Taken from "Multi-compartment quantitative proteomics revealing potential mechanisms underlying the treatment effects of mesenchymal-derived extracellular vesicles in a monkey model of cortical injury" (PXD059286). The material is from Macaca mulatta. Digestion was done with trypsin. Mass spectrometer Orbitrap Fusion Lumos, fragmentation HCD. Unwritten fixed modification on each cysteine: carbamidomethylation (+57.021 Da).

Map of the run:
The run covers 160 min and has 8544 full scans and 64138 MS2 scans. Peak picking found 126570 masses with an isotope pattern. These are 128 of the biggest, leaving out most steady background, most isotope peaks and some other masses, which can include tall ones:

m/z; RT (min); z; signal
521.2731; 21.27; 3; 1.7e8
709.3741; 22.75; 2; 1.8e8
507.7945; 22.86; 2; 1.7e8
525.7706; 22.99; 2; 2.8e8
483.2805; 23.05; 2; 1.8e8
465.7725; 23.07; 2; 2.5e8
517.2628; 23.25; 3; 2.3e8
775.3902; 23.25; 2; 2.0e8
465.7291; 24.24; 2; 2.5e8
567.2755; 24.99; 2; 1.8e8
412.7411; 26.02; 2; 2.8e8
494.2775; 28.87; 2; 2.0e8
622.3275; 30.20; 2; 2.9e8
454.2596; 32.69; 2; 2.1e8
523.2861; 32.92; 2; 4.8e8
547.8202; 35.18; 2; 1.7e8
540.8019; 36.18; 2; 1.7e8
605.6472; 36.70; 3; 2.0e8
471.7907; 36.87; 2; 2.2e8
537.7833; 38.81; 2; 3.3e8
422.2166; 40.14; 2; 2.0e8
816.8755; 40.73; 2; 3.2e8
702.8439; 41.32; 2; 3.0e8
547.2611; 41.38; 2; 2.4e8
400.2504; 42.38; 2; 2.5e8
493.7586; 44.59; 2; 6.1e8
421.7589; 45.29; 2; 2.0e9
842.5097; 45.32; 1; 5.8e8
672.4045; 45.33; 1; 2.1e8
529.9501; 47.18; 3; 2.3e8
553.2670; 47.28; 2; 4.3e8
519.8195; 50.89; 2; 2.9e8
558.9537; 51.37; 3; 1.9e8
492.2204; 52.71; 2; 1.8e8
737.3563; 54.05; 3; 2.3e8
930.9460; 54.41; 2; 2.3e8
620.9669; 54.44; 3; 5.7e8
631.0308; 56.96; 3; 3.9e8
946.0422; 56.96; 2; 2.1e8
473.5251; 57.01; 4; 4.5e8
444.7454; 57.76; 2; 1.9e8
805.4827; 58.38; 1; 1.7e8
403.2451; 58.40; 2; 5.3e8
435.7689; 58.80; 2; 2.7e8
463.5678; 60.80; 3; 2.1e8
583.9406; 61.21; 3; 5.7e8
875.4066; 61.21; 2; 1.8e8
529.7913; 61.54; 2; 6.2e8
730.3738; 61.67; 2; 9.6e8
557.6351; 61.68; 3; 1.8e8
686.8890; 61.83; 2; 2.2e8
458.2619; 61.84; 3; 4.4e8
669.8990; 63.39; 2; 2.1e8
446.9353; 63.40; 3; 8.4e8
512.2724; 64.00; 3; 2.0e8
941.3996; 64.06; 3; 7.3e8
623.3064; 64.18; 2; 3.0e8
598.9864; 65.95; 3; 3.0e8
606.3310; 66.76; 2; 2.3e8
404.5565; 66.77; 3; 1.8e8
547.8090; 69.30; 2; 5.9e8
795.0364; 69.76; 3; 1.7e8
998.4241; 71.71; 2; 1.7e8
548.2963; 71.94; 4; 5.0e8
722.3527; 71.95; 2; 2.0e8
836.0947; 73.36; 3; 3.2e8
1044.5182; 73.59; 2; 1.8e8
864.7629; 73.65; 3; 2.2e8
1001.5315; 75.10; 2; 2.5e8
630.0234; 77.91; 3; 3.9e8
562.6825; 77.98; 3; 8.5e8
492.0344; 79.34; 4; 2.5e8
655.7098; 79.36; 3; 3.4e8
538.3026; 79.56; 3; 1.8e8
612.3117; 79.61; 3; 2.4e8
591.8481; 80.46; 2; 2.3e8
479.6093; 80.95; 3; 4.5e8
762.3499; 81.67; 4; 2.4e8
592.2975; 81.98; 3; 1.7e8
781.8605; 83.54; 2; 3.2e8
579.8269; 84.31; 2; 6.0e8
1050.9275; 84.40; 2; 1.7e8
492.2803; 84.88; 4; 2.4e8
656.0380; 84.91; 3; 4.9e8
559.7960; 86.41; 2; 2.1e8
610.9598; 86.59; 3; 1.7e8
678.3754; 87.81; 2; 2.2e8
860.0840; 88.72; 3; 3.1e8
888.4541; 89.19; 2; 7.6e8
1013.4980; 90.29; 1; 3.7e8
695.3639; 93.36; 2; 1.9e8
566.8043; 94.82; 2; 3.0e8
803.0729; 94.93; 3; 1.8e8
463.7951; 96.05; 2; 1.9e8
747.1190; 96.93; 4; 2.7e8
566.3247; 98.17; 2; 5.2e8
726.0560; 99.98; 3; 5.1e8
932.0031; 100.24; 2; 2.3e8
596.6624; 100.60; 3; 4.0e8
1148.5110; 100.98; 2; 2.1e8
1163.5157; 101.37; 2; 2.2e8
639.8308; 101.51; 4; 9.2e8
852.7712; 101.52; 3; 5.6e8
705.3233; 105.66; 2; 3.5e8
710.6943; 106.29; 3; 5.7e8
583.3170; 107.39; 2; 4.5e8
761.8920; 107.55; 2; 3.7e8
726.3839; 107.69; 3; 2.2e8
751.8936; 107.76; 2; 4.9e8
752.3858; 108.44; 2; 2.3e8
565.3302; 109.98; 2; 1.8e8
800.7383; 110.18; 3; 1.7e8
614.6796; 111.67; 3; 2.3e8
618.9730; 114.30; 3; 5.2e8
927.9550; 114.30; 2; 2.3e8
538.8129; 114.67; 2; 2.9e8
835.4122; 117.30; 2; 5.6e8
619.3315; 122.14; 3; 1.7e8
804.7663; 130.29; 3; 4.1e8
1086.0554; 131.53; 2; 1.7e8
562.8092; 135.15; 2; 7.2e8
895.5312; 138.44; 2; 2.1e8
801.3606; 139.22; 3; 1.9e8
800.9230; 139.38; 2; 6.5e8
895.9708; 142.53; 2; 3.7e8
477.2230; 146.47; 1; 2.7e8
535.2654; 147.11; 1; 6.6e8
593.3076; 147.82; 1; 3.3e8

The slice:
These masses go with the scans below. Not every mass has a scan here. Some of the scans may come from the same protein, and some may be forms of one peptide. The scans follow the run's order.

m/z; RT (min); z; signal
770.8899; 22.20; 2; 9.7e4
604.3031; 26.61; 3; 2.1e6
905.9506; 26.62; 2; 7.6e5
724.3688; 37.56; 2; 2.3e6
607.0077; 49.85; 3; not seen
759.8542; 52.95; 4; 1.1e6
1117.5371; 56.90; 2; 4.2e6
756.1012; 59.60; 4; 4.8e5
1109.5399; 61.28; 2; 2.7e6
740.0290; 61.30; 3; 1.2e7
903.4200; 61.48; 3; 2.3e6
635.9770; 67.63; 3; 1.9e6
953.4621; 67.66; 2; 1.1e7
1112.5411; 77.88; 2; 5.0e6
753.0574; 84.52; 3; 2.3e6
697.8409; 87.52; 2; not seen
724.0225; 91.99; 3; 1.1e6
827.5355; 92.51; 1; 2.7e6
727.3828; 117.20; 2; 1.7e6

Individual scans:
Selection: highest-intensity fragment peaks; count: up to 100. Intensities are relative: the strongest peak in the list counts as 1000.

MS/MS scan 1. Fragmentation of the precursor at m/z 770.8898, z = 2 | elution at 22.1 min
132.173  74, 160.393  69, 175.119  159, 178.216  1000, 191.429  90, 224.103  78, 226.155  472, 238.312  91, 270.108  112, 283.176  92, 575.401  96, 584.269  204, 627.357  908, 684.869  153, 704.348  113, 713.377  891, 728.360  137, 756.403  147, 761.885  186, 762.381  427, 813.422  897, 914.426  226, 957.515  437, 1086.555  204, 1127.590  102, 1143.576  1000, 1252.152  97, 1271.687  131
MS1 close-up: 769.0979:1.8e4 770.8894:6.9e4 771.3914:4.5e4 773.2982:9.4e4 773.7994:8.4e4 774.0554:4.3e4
Assigned peaks: nothing assigned
Assignment: none found

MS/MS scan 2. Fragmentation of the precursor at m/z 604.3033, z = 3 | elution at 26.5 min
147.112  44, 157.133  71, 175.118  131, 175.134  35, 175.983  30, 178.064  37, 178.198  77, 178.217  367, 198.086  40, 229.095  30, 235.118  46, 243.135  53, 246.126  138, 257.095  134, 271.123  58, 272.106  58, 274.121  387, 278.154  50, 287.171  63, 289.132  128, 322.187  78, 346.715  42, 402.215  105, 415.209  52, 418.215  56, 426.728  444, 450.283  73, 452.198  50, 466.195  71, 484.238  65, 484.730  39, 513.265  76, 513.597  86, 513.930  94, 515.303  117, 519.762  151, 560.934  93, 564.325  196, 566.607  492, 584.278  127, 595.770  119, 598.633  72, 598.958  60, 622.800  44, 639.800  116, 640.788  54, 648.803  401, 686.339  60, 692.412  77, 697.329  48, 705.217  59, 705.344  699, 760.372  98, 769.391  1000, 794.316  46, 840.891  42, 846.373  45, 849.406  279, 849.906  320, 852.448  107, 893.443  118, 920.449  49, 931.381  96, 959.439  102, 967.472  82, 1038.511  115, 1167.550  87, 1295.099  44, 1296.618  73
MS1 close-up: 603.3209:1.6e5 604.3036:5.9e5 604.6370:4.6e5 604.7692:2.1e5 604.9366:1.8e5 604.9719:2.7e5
Assigned peaks: 175.12 (y1); 648.80 (y11++); 705.34 (y12++); 769.39 (y13++); 513.27 (y13+++); 274.12 (b2); 402.22 (b3); 515.30 (b4); 639.80 (y11-H2O++); 246.13 (a2); 513.60 (y13+++ isotope); 513.93 (y13+++ 2nd isotope)
Assignment: CLKLKSPYNVCSGER, fairly high, 90%

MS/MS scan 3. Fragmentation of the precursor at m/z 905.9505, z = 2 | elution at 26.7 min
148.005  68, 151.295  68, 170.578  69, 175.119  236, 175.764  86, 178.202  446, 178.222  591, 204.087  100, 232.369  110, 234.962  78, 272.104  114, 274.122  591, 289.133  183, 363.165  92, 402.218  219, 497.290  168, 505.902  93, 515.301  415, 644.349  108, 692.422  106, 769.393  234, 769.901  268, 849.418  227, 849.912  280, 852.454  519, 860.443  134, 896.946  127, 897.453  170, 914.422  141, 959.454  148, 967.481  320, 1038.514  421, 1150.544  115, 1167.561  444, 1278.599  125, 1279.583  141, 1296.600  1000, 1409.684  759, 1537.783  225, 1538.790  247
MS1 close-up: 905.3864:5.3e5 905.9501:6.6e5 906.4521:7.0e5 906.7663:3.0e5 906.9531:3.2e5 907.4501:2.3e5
The same neutral mass as scan 2, at another charge and at about the same time. Recurring here: scan 2's b2, b3, b4, y1 and y13++.
Assigned peaks: 175.12 (y1); 1296.60 (y11); 1409.68 (y12); 1537.78 (y13); 769.39 (y13++); 274.12 (b2); 402.22 (b3); 515.30 (b4); 1278.60 (y11-H2O); 1279.58 (y11-NH3); 497.29 (b4-H2O); 896.95 (precursor-H2O++); 769.90 (y13++ isotope); 897.45 (precursor-H2O++ isotope); 1538.79 (y13 isotope)
Assignment: CLKLKSPYNVCSGER, fairly high, 90%

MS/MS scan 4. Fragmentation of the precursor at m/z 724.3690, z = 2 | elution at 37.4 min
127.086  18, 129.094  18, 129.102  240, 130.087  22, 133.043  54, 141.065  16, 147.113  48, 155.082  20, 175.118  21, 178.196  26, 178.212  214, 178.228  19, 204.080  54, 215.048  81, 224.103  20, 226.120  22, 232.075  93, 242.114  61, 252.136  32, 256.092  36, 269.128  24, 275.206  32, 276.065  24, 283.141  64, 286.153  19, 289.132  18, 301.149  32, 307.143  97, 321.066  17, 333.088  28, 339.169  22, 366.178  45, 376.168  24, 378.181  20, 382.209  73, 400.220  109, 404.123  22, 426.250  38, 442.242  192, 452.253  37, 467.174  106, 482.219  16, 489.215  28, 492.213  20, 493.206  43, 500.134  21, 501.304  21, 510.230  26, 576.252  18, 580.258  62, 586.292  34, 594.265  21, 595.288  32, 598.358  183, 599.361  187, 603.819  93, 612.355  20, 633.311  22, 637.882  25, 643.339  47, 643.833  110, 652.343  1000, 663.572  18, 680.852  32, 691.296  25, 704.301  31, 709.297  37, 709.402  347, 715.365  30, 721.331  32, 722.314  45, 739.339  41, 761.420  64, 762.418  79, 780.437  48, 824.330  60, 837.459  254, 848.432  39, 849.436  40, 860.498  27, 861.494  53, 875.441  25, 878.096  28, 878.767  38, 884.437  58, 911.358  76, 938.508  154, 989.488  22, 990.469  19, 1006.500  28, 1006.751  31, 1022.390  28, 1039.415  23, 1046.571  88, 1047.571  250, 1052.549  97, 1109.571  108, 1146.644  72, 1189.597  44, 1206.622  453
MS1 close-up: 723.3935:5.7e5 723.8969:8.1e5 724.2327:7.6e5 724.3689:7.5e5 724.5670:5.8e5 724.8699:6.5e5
Assigned peaks: 175.12 (y1); 442.24 (y4); 612.36 (y6); 709.40 (y7); 780.44 (y8); 837.46 (y9); 938.51 (y10); 1052.55 (y11); 1109.57 (y12); 1206.62 (y13); 603.82 (y13++); 652.34 (y14++); 680.85 (y15++); 242.11 (b3); 339.17 (b4); 510.23 (b6); 739.34 (b9); 1006.50 (b12); 382.21 (y8-NH3++); 1189.60 (y13-NH3); 643.34 (y14-H2O++); 643.83 (y14-NH3++); 224.10 (b3-H2O); 378.18 (b5-H2O); 493.21 (b6-NH3); 721.33 (b9-H2O); 722.31 (b9-NH3); 715.37 (precursor-H2O++); 127.09 (internal GP-CO); 155.08 (internal GP); 226.12 (internal GAP); 252.14 (internal GPP); 283.14 (internal GAPG); 366.18 (internal PPGN)
Assignment: SGPPGNTGAPGIP(ox)GPR, medium, 70%

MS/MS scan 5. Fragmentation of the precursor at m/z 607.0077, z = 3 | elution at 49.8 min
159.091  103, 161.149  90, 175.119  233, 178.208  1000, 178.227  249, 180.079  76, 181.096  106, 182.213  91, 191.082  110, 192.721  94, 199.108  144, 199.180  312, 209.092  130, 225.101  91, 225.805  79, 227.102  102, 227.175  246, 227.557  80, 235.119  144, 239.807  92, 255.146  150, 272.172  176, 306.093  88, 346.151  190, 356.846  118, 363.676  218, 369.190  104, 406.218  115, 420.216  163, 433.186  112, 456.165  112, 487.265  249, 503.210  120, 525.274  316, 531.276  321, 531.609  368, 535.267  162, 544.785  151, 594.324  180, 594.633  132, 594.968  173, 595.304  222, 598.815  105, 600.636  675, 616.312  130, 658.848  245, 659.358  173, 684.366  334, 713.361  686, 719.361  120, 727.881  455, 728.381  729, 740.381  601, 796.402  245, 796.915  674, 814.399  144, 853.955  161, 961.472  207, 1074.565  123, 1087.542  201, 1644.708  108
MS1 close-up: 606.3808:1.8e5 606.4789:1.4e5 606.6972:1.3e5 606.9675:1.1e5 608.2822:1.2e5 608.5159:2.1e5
Assigned peaks: 175.12 (y1); 544.79 (y10++); 594.32 (y11++); 658.85 (y12++); 740.38 (y13++); 796.92 (y14++); 227.18 (b2); 199.18 (a2)
Assignment: LLIYEVSKRPSGVSDR, fairly high, 90%

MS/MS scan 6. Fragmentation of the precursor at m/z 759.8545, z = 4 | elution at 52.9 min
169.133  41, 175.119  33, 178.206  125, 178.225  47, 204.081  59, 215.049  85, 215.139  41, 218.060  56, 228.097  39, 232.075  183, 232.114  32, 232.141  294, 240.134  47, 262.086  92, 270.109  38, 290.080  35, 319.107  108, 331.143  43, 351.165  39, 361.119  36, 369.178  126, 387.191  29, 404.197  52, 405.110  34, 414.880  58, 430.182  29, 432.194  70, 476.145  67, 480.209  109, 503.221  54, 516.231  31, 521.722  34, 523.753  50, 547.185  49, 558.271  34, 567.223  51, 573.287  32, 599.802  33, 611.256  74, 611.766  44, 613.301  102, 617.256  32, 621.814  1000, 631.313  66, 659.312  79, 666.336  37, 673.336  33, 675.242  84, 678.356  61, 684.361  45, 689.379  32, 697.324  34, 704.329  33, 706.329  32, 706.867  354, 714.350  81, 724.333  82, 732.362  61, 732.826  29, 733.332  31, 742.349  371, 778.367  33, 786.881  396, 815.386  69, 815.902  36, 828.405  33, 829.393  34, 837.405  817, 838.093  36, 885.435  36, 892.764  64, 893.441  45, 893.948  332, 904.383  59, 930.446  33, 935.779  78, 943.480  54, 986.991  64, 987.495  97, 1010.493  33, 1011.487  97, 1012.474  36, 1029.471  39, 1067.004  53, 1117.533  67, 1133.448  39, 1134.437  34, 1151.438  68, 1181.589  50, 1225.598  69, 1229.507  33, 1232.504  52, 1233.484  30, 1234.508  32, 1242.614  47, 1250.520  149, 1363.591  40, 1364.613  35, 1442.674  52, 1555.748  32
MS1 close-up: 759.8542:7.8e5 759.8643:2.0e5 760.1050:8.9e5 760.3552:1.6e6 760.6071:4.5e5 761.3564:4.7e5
Assigned peaks: 175.12 (y1); 232.14 (y2); 673.34 (y6); 523.75 (y10++); 573.29 (y11++); 1242.61 (y12); 621.81 (y12++); 414.88 (y12+++); 678.36 (y13++); 706.87 (y14++); 786.88 (y15++); 837.41 (y16++); 893.95 (y17++); 943.48 (y18++); 986.99 (y19++); 1067.00 (y20++); 1117.53 (y21++); 1181.59 (y22++); 892.76 (y25+++); 935.78 (y26+++); 232.08 (b2); 361.12 (b3); 476.15 (b4); 547.19 (b5); 675.24 (b6); 904.38 (b8); 1151.44 (b10); 1250.52 (b11); 1363.59 (b12); 732.83 (b13++); 1029.47 (y10-NH3); 1225.60 (y12-NH3); 613.30 (y12-NH3++); 1555.75 (y15-NH3); 778.37 (y15-NH3++); 828.41 (y16-H2O++); 885.44 (y17-NH3++); 1133.45 (b10-H2O); 567.22 (b10-H2O++); 1232.50 (b11-H2O); 1233.48 (b11-NH3); 617.26 (b11-NH3++); 204.08 (a2); 215.14 (internal IT); 218.06 (internal CG); 262.09 (internal TC); 290.08 (internal CE); 319.11 (internal TCG); 331.14 (internal CGI); 405.11 (internal CED); 432.19 (internal ITCG); 733.33 (b13++ isotope); 987.50 (y19++ isotope)
Assignment: ACEDAQKTCSVITCGIPVTNGTP(ox)GRDGR, medium, 70%

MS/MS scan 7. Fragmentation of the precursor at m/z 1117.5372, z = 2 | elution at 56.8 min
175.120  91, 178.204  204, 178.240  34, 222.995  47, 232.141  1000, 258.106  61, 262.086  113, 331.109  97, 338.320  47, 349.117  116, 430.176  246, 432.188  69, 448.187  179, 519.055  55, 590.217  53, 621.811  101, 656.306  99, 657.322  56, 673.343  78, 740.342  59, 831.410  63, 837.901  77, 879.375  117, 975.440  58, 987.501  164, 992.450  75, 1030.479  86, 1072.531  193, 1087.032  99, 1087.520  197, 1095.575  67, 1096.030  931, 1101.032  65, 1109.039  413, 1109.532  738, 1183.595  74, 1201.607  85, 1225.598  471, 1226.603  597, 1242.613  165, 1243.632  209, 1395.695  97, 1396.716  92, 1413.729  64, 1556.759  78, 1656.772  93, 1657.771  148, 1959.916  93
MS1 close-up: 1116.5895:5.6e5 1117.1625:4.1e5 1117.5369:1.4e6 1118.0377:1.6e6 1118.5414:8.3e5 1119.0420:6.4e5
Assigned peaks: 175.12 (y1); 232.14 (y2); 673.34 (y6); 831.41 (y8); 1242.61 (y12); 621.81 (y12++); 262.09 (b2); 349.12 (b3); 448.19 (b4); 879.38 (b8); 992.45 (b9); 1030.48 (b20++); 656.31 (y6-NH3); 1225.60 (y12-NH3); 1395.70 (y14-NH3); 331.11 (b3-H2O); 430.18 (b4-H2O); 1656.77 (b16-H2O); 1657.77 (b16-NH3); 1109.04 (precursor-NH3++); 1109.53 (precursor-NH3++ isotope); 1226.60 (y12-NH3 isotope)
Assignment: TCSVITCGIPVTNGTP(ox)GRDGR, very low, 30%

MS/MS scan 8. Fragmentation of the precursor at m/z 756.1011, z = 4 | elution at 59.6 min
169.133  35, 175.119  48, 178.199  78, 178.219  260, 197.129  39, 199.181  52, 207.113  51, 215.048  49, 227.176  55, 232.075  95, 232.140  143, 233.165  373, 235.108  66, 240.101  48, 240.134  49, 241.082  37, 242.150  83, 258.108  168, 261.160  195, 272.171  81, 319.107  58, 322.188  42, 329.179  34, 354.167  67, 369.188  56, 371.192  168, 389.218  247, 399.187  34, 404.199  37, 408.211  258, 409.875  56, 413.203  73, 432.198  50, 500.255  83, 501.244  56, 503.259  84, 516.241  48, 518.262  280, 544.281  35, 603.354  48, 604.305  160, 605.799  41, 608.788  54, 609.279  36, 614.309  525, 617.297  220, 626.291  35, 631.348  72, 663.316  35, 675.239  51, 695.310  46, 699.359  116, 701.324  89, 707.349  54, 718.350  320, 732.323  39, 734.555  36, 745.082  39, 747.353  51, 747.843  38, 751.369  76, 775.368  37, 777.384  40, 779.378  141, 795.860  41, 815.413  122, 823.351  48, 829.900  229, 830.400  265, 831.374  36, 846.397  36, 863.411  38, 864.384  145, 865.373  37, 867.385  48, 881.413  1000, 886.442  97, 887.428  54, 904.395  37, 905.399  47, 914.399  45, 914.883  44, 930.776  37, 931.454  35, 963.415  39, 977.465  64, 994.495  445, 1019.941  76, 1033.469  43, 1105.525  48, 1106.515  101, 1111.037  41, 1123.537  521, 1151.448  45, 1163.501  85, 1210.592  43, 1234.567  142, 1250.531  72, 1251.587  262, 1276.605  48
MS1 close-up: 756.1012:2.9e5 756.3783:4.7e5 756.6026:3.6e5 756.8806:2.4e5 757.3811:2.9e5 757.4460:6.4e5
Assigned peaks: 175.12 (y1); 232.14 (y2); 329.18 (y6++); 815.41 (y8); 408.21 (y8++); 516.24 (y10++); 614.31 (y12++); 409.88 (y12+++); 699.36 (y14++); 779.38 (y15++); 829.90 (y16++); 886.44 (y17++); 930.78 (y26+++); 232.08 (b2); 675.24 (b6); 904.40 (b8); 1151.45 (b10); 1250.53 (b11); 1210.59 (y12-NH3); 605.80 (y12-NH3++); 319.11 (internal TCG); 413.20 (internal PVTN(deam)); 830.40 (y16++ isotope)
Assignment: ACEDAQKTCSVITCGIPVTN(deam)GTPGRDGR, high, 98%

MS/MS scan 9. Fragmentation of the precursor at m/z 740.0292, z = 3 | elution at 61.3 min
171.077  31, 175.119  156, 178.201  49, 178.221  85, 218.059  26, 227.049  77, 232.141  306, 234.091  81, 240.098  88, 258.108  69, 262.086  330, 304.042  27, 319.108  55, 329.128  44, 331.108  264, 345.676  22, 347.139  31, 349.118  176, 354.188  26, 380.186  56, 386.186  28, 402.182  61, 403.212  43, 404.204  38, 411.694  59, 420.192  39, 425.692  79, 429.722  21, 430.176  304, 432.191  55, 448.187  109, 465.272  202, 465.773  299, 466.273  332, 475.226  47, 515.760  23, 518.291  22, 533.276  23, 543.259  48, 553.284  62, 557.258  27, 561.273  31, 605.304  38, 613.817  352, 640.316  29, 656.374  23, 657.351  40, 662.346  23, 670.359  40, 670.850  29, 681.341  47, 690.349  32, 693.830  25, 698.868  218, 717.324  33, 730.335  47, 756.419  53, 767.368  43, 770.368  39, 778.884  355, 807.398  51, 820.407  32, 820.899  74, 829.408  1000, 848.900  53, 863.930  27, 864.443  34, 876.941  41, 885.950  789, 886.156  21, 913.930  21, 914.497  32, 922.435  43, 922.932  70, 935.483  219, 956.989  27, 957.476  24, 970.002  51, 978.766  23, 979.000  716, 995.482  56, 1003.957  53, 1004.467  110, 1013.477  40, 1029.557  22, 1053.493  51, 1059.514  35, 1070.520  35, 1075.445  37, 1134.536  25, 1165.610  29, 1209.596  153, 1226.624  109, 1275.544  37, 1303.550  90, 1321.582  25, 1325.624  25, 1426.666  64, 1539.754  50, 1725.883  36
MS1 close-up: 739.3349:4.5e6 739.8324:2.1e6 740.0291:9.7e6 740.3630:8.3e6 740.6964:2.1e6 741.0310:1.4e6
Assigned peaks: 175.12 (y1); 232.14 (y2); 515.76 (y10++); 1226.62 (y12); 613.82 (y12++); 670.36 (y13++); 698.87 (y14++); 778.88 (y15++); 829.41 (y16++); 885.95 (y17++); 935.48 (y18++); 979.00 (y19++); 262.09 (b2); 349.12 (b3); 448.19 (b4); 561.27 (b5); 640.32 (y6-NH3); 1013.48 (y10-NH3); 1209.60 (y12-NH3); 605.30 (y12-NH3++); 690.35 (y14-NH3++); 770.37 (y15-NH3++); 820.41 (y16-H2O++); 820.90 (y16-NH3++); 876.94 (y17-H2O++); 970.00 (y19-H2O++); 331.11 (b3-H2O); 430.18 (b4-H2O); 543.26 (b5-H2O); 234.09 (a2); 420.19 (a4); 533.28 (a5); 218.06 (internal CG); 319.11 (internal TCG); 329.13 (internal CSV-H2O); 347.14 (internal CSV); 432.19 (internal ITCG)
Assignment: TCSVITCGIPVTNGTPGRDGR, high, 99%

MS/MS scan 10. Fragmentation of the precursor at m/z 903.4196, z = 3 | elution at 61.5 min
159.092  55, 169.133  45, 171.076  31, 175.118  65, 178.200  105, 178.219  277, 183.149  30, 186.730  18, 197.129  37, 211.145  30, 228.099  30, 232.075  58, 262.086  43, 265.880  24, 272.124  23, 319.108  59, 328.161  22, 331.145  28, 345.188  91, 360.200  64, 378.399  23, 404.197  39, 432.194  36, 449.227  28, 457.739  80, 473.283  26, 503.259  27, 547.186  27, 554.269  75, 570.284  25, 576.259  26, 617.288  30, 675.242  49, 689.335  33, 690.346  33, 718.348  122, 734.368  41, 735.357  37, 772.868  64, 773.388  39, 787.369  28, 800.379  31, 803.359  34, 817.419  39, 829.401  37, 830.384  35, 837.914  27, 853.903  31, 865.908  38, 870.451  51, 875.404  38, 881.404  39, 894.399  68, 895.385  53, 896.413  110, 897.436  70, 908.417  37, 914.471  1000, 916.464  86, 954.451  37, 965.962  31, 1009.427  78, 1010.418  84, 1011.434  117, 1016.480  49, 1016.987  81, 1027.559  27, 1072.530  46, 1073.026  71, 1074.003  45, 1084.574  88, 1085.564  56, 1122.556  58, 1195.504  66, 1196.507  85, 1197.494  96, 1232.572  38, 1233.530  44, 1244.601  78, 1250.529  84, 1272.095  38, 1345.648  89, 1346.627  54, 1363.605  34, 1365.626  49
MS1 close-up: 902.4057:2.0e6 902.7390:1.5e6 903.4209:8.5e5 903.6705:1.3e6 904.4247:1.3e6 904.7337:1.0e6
Relative to scan 8, this peptide measures about 313.14 Da lighter. Recurring here: that scan's b2, b6, b11 and y1. Shifted by that mass, divided by the ion's charge: scan 8's y12++ to 457.74 (y9++ here).
Assigned peaks: 175.12 (y1); 345.19 (y3); 503.26 (y5); 617.29 (y6); 718.35 (y7); 817.42 (y8); 914.47 (y9); 457.74 (y9++); 1027.56 (y10); 1084.57 (y11); 1244.60 (y12); 1345.65 (y13); 232.08 (b2); 547.19 (b5); 675.24 (b6); 1250.53 (b11); 1363.61 (b12); 328.16 (y3-NH3); 800.38 (y8-NH3); 897.44 (y9-NH3); 449.23 (y9-NH3++); 1072.53 (y20-H2O++); 1073.03 (y20-NH3++); 169.13 (internal PV-CO); 171.08 (internal P(ox)G); 183.15 (internal IP-CO); 197.13 (internal PV); 211.15 (internal IP); 262.09 (internal TC); 272.12 (internal GTP(ox)); 319.11 (internal TCG); 331.15 (internal CGI); 432.19 (internal ITCG)
Assignment: ACEDAQKTCSVITCGIPVTNGTP(ox)GR, medium, 75%

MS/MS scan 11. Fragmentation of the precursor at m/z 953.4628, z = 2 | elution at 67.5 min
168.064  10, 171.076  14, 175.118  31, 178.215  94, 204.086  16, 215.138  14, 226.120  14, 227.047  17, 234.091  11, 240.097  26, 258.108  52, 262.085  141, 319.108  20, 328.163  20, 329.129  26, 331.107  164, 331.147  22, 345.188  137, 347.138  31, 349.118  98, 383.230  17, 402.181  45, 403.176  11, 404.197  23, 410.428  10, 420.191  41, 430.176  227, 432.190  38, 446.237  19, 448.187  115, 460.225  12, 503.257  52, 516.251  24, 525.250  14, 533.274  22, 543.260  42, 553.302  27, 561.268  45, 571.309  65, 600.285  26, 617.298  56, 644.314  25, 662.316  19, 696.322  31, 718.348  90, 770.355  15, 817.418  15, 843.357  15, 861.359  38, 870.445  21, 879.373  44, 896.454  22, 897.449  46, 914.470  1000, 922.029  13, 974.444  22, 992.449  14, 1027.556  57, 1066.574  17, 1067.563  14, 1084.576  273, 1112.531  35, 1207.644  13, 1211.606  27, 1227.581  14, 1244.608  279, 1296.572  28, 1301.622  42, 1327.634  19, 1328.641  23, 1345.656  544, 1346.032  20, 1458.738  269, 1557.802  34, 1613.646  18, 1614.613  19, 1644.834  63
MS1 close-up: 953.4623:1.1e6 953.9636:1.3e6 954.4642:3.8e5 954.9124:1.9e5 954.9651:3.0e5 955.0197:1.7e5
Compared with scan 9, the neutral mass is about 312.15 Da lighter. Recurring here: that scan's b2, b3, b4, b5 and y1. Moved by the same mass: scan 9's y12 to 914.47 (y9 here).
Assigned peaks: 175.12 (y1); 345.19 (y3); 446.24 (y4); 503.26 (y5); 617.30 (y6); 718.35 (y7); 817.42 (y8); 914.47 (y9); 1027.56 (y10); 1084.58 (y11); 1244.61 (y12); 1345.66 (y13); 1458.74 (y14); 1557.80 (y15); 1644.83 (y16); 262.09 (b2); 349.12 (b3); 448.19 (b4); 561.27 (b5); 662.32 (b6); 879.37 (b8); 992.45 (b9); 328.16 (y3-NH3); 896.45 (y9-H2O); 897.45 (y9-NH3); 1066.57 (y11-H2O); 1227.58 (y12-NH3); 1327.63 (y13-H2O); 1328.64 (y13-NH3); 331.11 (b3-H2O); 430.18 (b4-H2O); 543.26 (b5-H2O); 644.31 (b6-H2O); 861.36 (b8-H2O); 974.44 (b9-H2O); 234.09 (a2); 420.19 (a4); 533.27 (a5); 171.08 (internal P(ox)G); 215.14 (internal IT); 319.11 (internal TCG); 329.13 (internal CSV-H2O); 347.14 (internal CSV); 432.19 (internal ITCG); 460.23 (internal CSVI)
Assignment: TCSVITCGIPVTNGTP(ox)GR, medium, 75%

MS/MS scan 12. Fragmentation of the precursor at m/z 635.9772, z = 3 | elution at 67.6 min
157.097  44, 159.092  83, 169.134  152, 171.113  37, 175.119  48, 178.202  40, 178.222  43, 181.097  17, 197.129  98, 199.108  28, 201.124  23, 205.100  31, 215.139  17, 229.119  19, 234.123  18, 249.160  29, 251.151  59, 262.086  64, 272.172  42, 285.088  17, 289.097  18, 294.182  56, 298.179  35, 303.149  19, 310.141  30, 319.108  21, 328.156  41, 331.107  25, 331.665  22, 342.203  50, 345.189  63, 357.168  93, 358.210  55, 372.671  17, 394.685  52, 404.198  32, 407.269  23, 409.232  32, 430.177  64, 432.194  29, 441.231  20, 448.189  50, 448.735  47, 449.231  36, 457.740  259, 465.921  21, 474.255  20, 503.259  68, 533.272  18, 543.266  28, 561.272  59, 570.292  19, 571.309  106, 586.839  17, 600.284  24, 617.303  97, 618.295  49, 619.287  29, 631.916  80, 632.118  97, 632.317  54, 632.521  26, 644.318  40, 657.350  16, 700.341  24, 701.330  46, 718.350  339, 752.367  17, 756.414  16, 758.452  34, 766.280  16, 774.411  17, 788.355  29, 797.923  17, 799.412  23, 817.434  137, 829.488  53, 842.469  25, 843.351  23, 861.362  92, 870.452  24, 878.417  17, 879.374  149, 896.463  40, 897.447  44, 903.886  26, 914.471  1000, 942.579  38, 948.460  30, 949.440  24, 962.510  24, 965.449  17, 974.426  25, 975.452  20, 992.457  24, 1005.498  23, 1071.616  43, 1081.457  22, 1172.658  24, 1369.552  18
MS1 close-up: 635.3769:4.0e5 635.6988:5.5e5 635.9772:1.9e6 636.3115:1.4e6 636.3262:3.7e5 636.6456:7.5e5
Against scan 9, this peptide measures about 312.16 Da lighter. Shared peaks include scan 9's b2, b4, b5 and y1. Moved by the same mass, divided by the ion's charge: that scan's y12 to 914.47 (y9 here), y12++ to 457.74 (y9++ here).
Assigned peaks: 175.12 (y1); 345.19 (y3); 503.26 (y5); 617.30 (y6); 718.35 (y7); 914.47 (y9); 457.74 (y9++); 262.09 (b2); 448.19 (b4); 561.27 (b5); 879.37 (b8); 992.46 (b9); 700.34 (y7-H2O); 701.33 (y7-NH3); 799.41 (y8-H2O); 896.46 (y9-H2O); 897.45 (y9-NH3); 448.74 (y9-H2O++); 449.23 (y9-NH3++); 331.11 (b3-H2O); 430.18 (b4-H2O); 543.27 (b5-H2O); 861.36 (b8-H2O); 169.13 (internal PV-CO); 171.11 (internal GI); 197.13 (internal PV); 201.12 (internal VT); 215.14 (internal IT); 298.18 (internal PVT); 319.11 (internal TCG); 432.19 (internal ITCG); 570.29 (internal PVTNGT)
Assignment: TCSVITCGIPVTNGTP(ox)GR, medium, 75%

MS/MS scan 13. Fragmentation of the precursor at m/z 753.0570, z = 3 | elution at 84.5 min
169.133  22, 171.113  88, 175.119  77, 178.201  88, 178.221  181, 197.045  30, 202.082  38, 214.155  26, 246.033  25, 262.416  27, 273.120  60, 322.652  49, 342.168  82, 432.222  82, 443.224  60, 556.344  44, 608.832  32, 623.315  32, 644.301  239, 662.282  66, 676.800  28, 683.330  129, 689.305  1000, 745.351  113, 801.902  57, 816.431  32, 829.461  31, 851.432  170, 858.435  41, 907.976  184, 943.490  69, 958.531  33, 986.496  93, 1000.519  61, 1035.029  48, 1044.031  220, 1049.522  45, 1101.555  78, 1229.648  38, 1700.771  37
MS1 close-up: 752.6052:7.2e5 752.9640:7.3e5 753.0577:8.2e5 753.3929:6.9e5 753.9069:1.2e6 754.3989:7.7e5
Assigned peaks: 175.12 (y1); 432.22 (y3); 644.30 (y5); 322.65 (y5++); 745.35 (y6); 858.44 (y7); 986.50 (y8); 801.90 (y13++); 851.43 (y14++); 907.98 (y15++); 943.49 (y16++); 1000.52 (y17++); 1044.03 (y18++); 171.11 (b2); 443.22 (b5); 1035.03 (y18-H2O++); 202.08 (internal SN); 273.12 (internal SNA)
Assignment: AVSNAIVRFPTDQLTPDQER, high, 99%

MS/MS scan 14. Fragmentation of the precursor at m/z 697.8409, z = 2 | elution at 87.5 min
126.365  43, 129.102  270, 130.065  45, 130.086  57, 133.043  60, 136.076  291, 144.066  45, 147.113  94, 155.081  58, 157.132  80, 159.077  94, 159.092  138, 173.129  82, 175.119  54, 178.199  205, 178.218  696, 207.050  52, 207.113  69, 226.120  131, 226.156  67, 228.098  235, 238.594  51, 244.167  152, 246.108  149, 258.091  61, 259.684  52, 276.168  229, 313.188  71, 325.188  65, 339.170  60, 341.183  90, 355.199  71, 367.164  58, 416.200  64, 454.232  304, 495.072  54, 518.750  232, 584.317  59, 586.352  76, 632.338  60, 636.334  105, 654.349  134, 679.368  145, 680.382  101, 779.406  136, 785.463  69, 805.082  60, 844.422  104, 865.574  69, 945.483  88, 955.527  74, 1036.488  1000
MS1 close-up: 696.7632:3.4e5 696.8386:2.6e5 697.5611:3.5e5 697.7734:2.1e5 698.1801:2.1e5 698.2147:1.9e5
Assigned peaks: 175.12 (y1); 276.17 (y2); 632.34 (y6); 779.41 (y7); 1036.49 (y9); 518.75 (y9++); 159.08 (b2); 246.11 (b3); 228.10 (b3-H2O); 341.18 (b4-H2O); 133.04 (Imm-C(cam))
Assignment: SASIPCFLAGDTR, high, 99%

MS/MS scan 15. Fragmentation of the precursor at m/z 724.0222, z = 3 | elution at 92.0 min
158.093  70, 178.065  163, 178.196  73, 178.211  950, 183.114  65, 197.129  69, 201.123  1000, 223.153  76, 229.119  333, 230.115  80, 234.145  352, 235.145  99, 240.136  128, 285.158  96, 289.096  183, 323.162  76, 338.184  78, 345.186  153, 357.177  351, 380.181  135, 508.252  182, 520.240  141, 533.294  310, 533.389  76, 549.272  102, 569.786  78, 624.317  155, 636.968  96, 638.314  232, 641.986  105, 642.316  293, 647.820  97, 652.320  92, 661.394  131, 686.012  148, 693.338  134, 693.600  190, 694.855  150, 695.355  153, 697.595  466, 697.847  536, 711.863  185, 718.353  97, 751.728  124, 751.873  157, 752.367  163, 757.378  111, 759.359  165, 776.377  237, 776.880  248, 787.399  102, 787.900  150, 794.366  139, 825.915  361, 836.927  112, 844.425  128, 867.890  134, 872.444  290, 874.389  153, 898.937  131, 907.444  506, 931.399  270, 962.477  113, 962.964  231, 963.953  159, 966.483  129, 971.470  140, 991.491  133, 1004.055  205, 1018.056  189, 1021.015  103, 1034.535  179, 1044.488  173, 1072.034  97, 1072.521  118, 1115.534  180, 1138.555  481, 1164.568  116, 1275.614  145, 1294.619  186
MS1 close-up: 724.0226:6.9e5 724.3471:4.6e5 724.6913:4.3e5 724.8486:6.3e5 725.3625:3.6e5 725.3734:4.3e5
Assigned peaks: 234.15 (y2); 533.29 (y5); 661.39 (y6); 1034.54 (y9); 1294.62 (y11); 647.82 (y11++); 711.86 (y12++); 776.38 (y13++); 825.92 (y14++); 907.44 (y15++); 971.47 (y16++); 229.12 (b2); 357.18 (b3); 520.24 (b4); 898.94 (y15-NH3++); 962.48 (y16-H2O++); 962.96 (y16-NH3++); 201.12 (a2); 718.35 (precursor-NH3+++); 776.88 (y13++ isotope)
Assignment: DLQYVEKMENQMKGLESK, high, 99%

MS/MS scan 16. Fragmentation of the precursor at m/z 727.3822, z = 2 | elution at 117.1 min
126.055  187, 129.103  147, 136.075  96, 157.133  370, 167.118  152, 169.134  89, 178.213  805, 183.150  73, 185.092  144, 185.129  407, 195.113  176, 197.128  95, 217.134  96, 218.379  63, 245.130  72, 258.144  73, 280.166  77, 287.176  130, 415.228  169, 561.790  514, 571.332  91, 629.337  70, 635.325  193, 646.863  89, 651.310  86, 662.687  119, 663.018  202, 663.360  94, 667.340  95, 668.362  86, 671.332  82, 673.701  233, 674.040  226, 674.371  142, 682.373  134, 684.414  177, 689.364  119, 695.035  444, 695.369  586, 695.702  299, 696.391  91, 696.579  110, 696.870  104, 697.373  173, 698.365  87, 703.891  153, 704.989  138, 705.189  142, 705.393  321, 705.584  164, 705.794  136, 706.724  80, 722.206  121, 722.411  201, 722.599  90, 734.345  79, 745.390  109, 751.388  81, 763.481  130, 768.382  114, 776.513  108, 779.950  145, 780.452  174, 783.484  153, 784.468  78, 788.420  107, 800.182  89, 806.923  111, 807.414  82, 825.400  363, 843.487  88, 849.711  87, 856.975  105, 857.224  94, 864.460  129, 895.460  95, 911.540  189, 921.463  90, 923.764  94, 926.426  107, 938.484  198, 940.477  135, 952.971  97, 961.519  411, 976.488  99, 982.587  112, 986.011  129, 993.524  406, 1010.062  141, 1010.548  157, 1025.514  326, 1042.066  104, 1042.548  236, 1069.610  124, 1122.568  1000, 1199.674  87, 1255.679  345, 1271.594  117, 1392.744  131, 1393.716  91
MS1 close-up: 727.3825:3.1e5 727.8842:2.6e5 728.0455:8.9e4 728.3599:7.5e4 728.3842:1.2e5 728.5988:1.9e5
Assigned peaks: 667.34 (y5); 768.38 (y6); 825.40 (y7); 938.48 (y8); 1025.51 (y9); 1122.57 (y10); 561.79 (y10++); 635.33 (y11++); 185.13 (b2); 129.10 (y1-H2O); 258.14 (y2-H2O); 921.46 (y8-NH3); 167.12 (b2-H2O); 157.13 (a2); 136.08 (Imm-Y)
Assignment: ALFPSLGTYDLEK, high, 99%

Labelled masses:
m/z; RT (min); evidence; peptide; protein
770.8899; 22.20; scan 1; unknown; -
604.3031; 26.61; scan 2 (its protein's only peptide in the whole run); CLKLKSPYNVCSGER; Epigen (A0A8J8Y2N5) (rests on one peptide)
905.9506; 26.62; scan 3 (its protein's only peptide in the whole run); CLKLKSPYNVCSGER; Epigen (A0A8J8Y2N5) (rests on one peptide)
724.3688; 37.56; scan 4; SGPPGNTGAPGIP(ox)GPR (uncertain); MBL1, if the peptide is right
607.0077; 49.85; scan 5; LLIYEVSKRPSGVSDR; Ig-like domain-containing protein (F6QX58)
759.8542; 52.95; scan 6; ACEDAQKTCSVITCGIPVTNGTP(ox)GRDGR (uncertain); MBL1, if the peptide is right
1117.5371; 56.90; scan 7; TCSVITCGIPVTNGTP(ox)GRDGR (only a guess); MBL1, if the peptide is right
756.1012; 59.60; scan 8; ACEDAQKTCSVITCGIPVTN(deam)GTPGRDGR; MBL1
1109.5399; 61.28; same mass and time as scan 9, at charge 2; TCSVITCGIPVTNGTPGRDGR; MBL1
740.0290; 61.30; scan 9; TCSVITCGIPVTNGTPGRDGR; MBL1
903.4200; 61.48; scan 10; ACEDAQKTCSVITCGIPVTNGTP(ox)GR (uncertain); MBL1, if the peptide is right
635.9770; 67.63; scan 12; TCSVITCGIPVTNGTP(ox)GR (uncertain); MBL1, if the peptide is right
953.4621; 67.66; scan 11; TCSVITCGIPVTNGTP(ox)GR (uncertain); MBL1, if the peptide is right
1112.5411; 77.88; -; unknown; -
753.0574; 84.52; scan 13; AVSNAIVRFPTDQLTPDQER; Myeloperoxidase (G7NHS0)
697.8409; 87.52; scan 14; SASIPCFLAGDTR; Myeloperoxidase (G7NHS0)
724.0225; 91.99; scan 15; DLQYVEKMENQMKGLESK; OLFM1
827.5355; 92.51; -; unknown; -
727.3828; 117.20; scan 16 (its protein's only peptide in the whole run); ALFPSLGTYDLEK; ERVMER34-1 (rests on one peptide)

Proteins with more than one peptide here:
- Scans 8 and 9: 2 peptides of Mannose-binding protein C (MBL1, A0A5F7ZTL1). These scans cover residues 24-51 of its 275 residues. Scans 4, 6, 7, 10, 11 and 12 may belong here too.
- Scans 13 and 14: 2 peptides of Myeloperoxidase (EGK_08577, G7NHS0). These scans cover residues 281-300 and 445-457 of its 797 residues.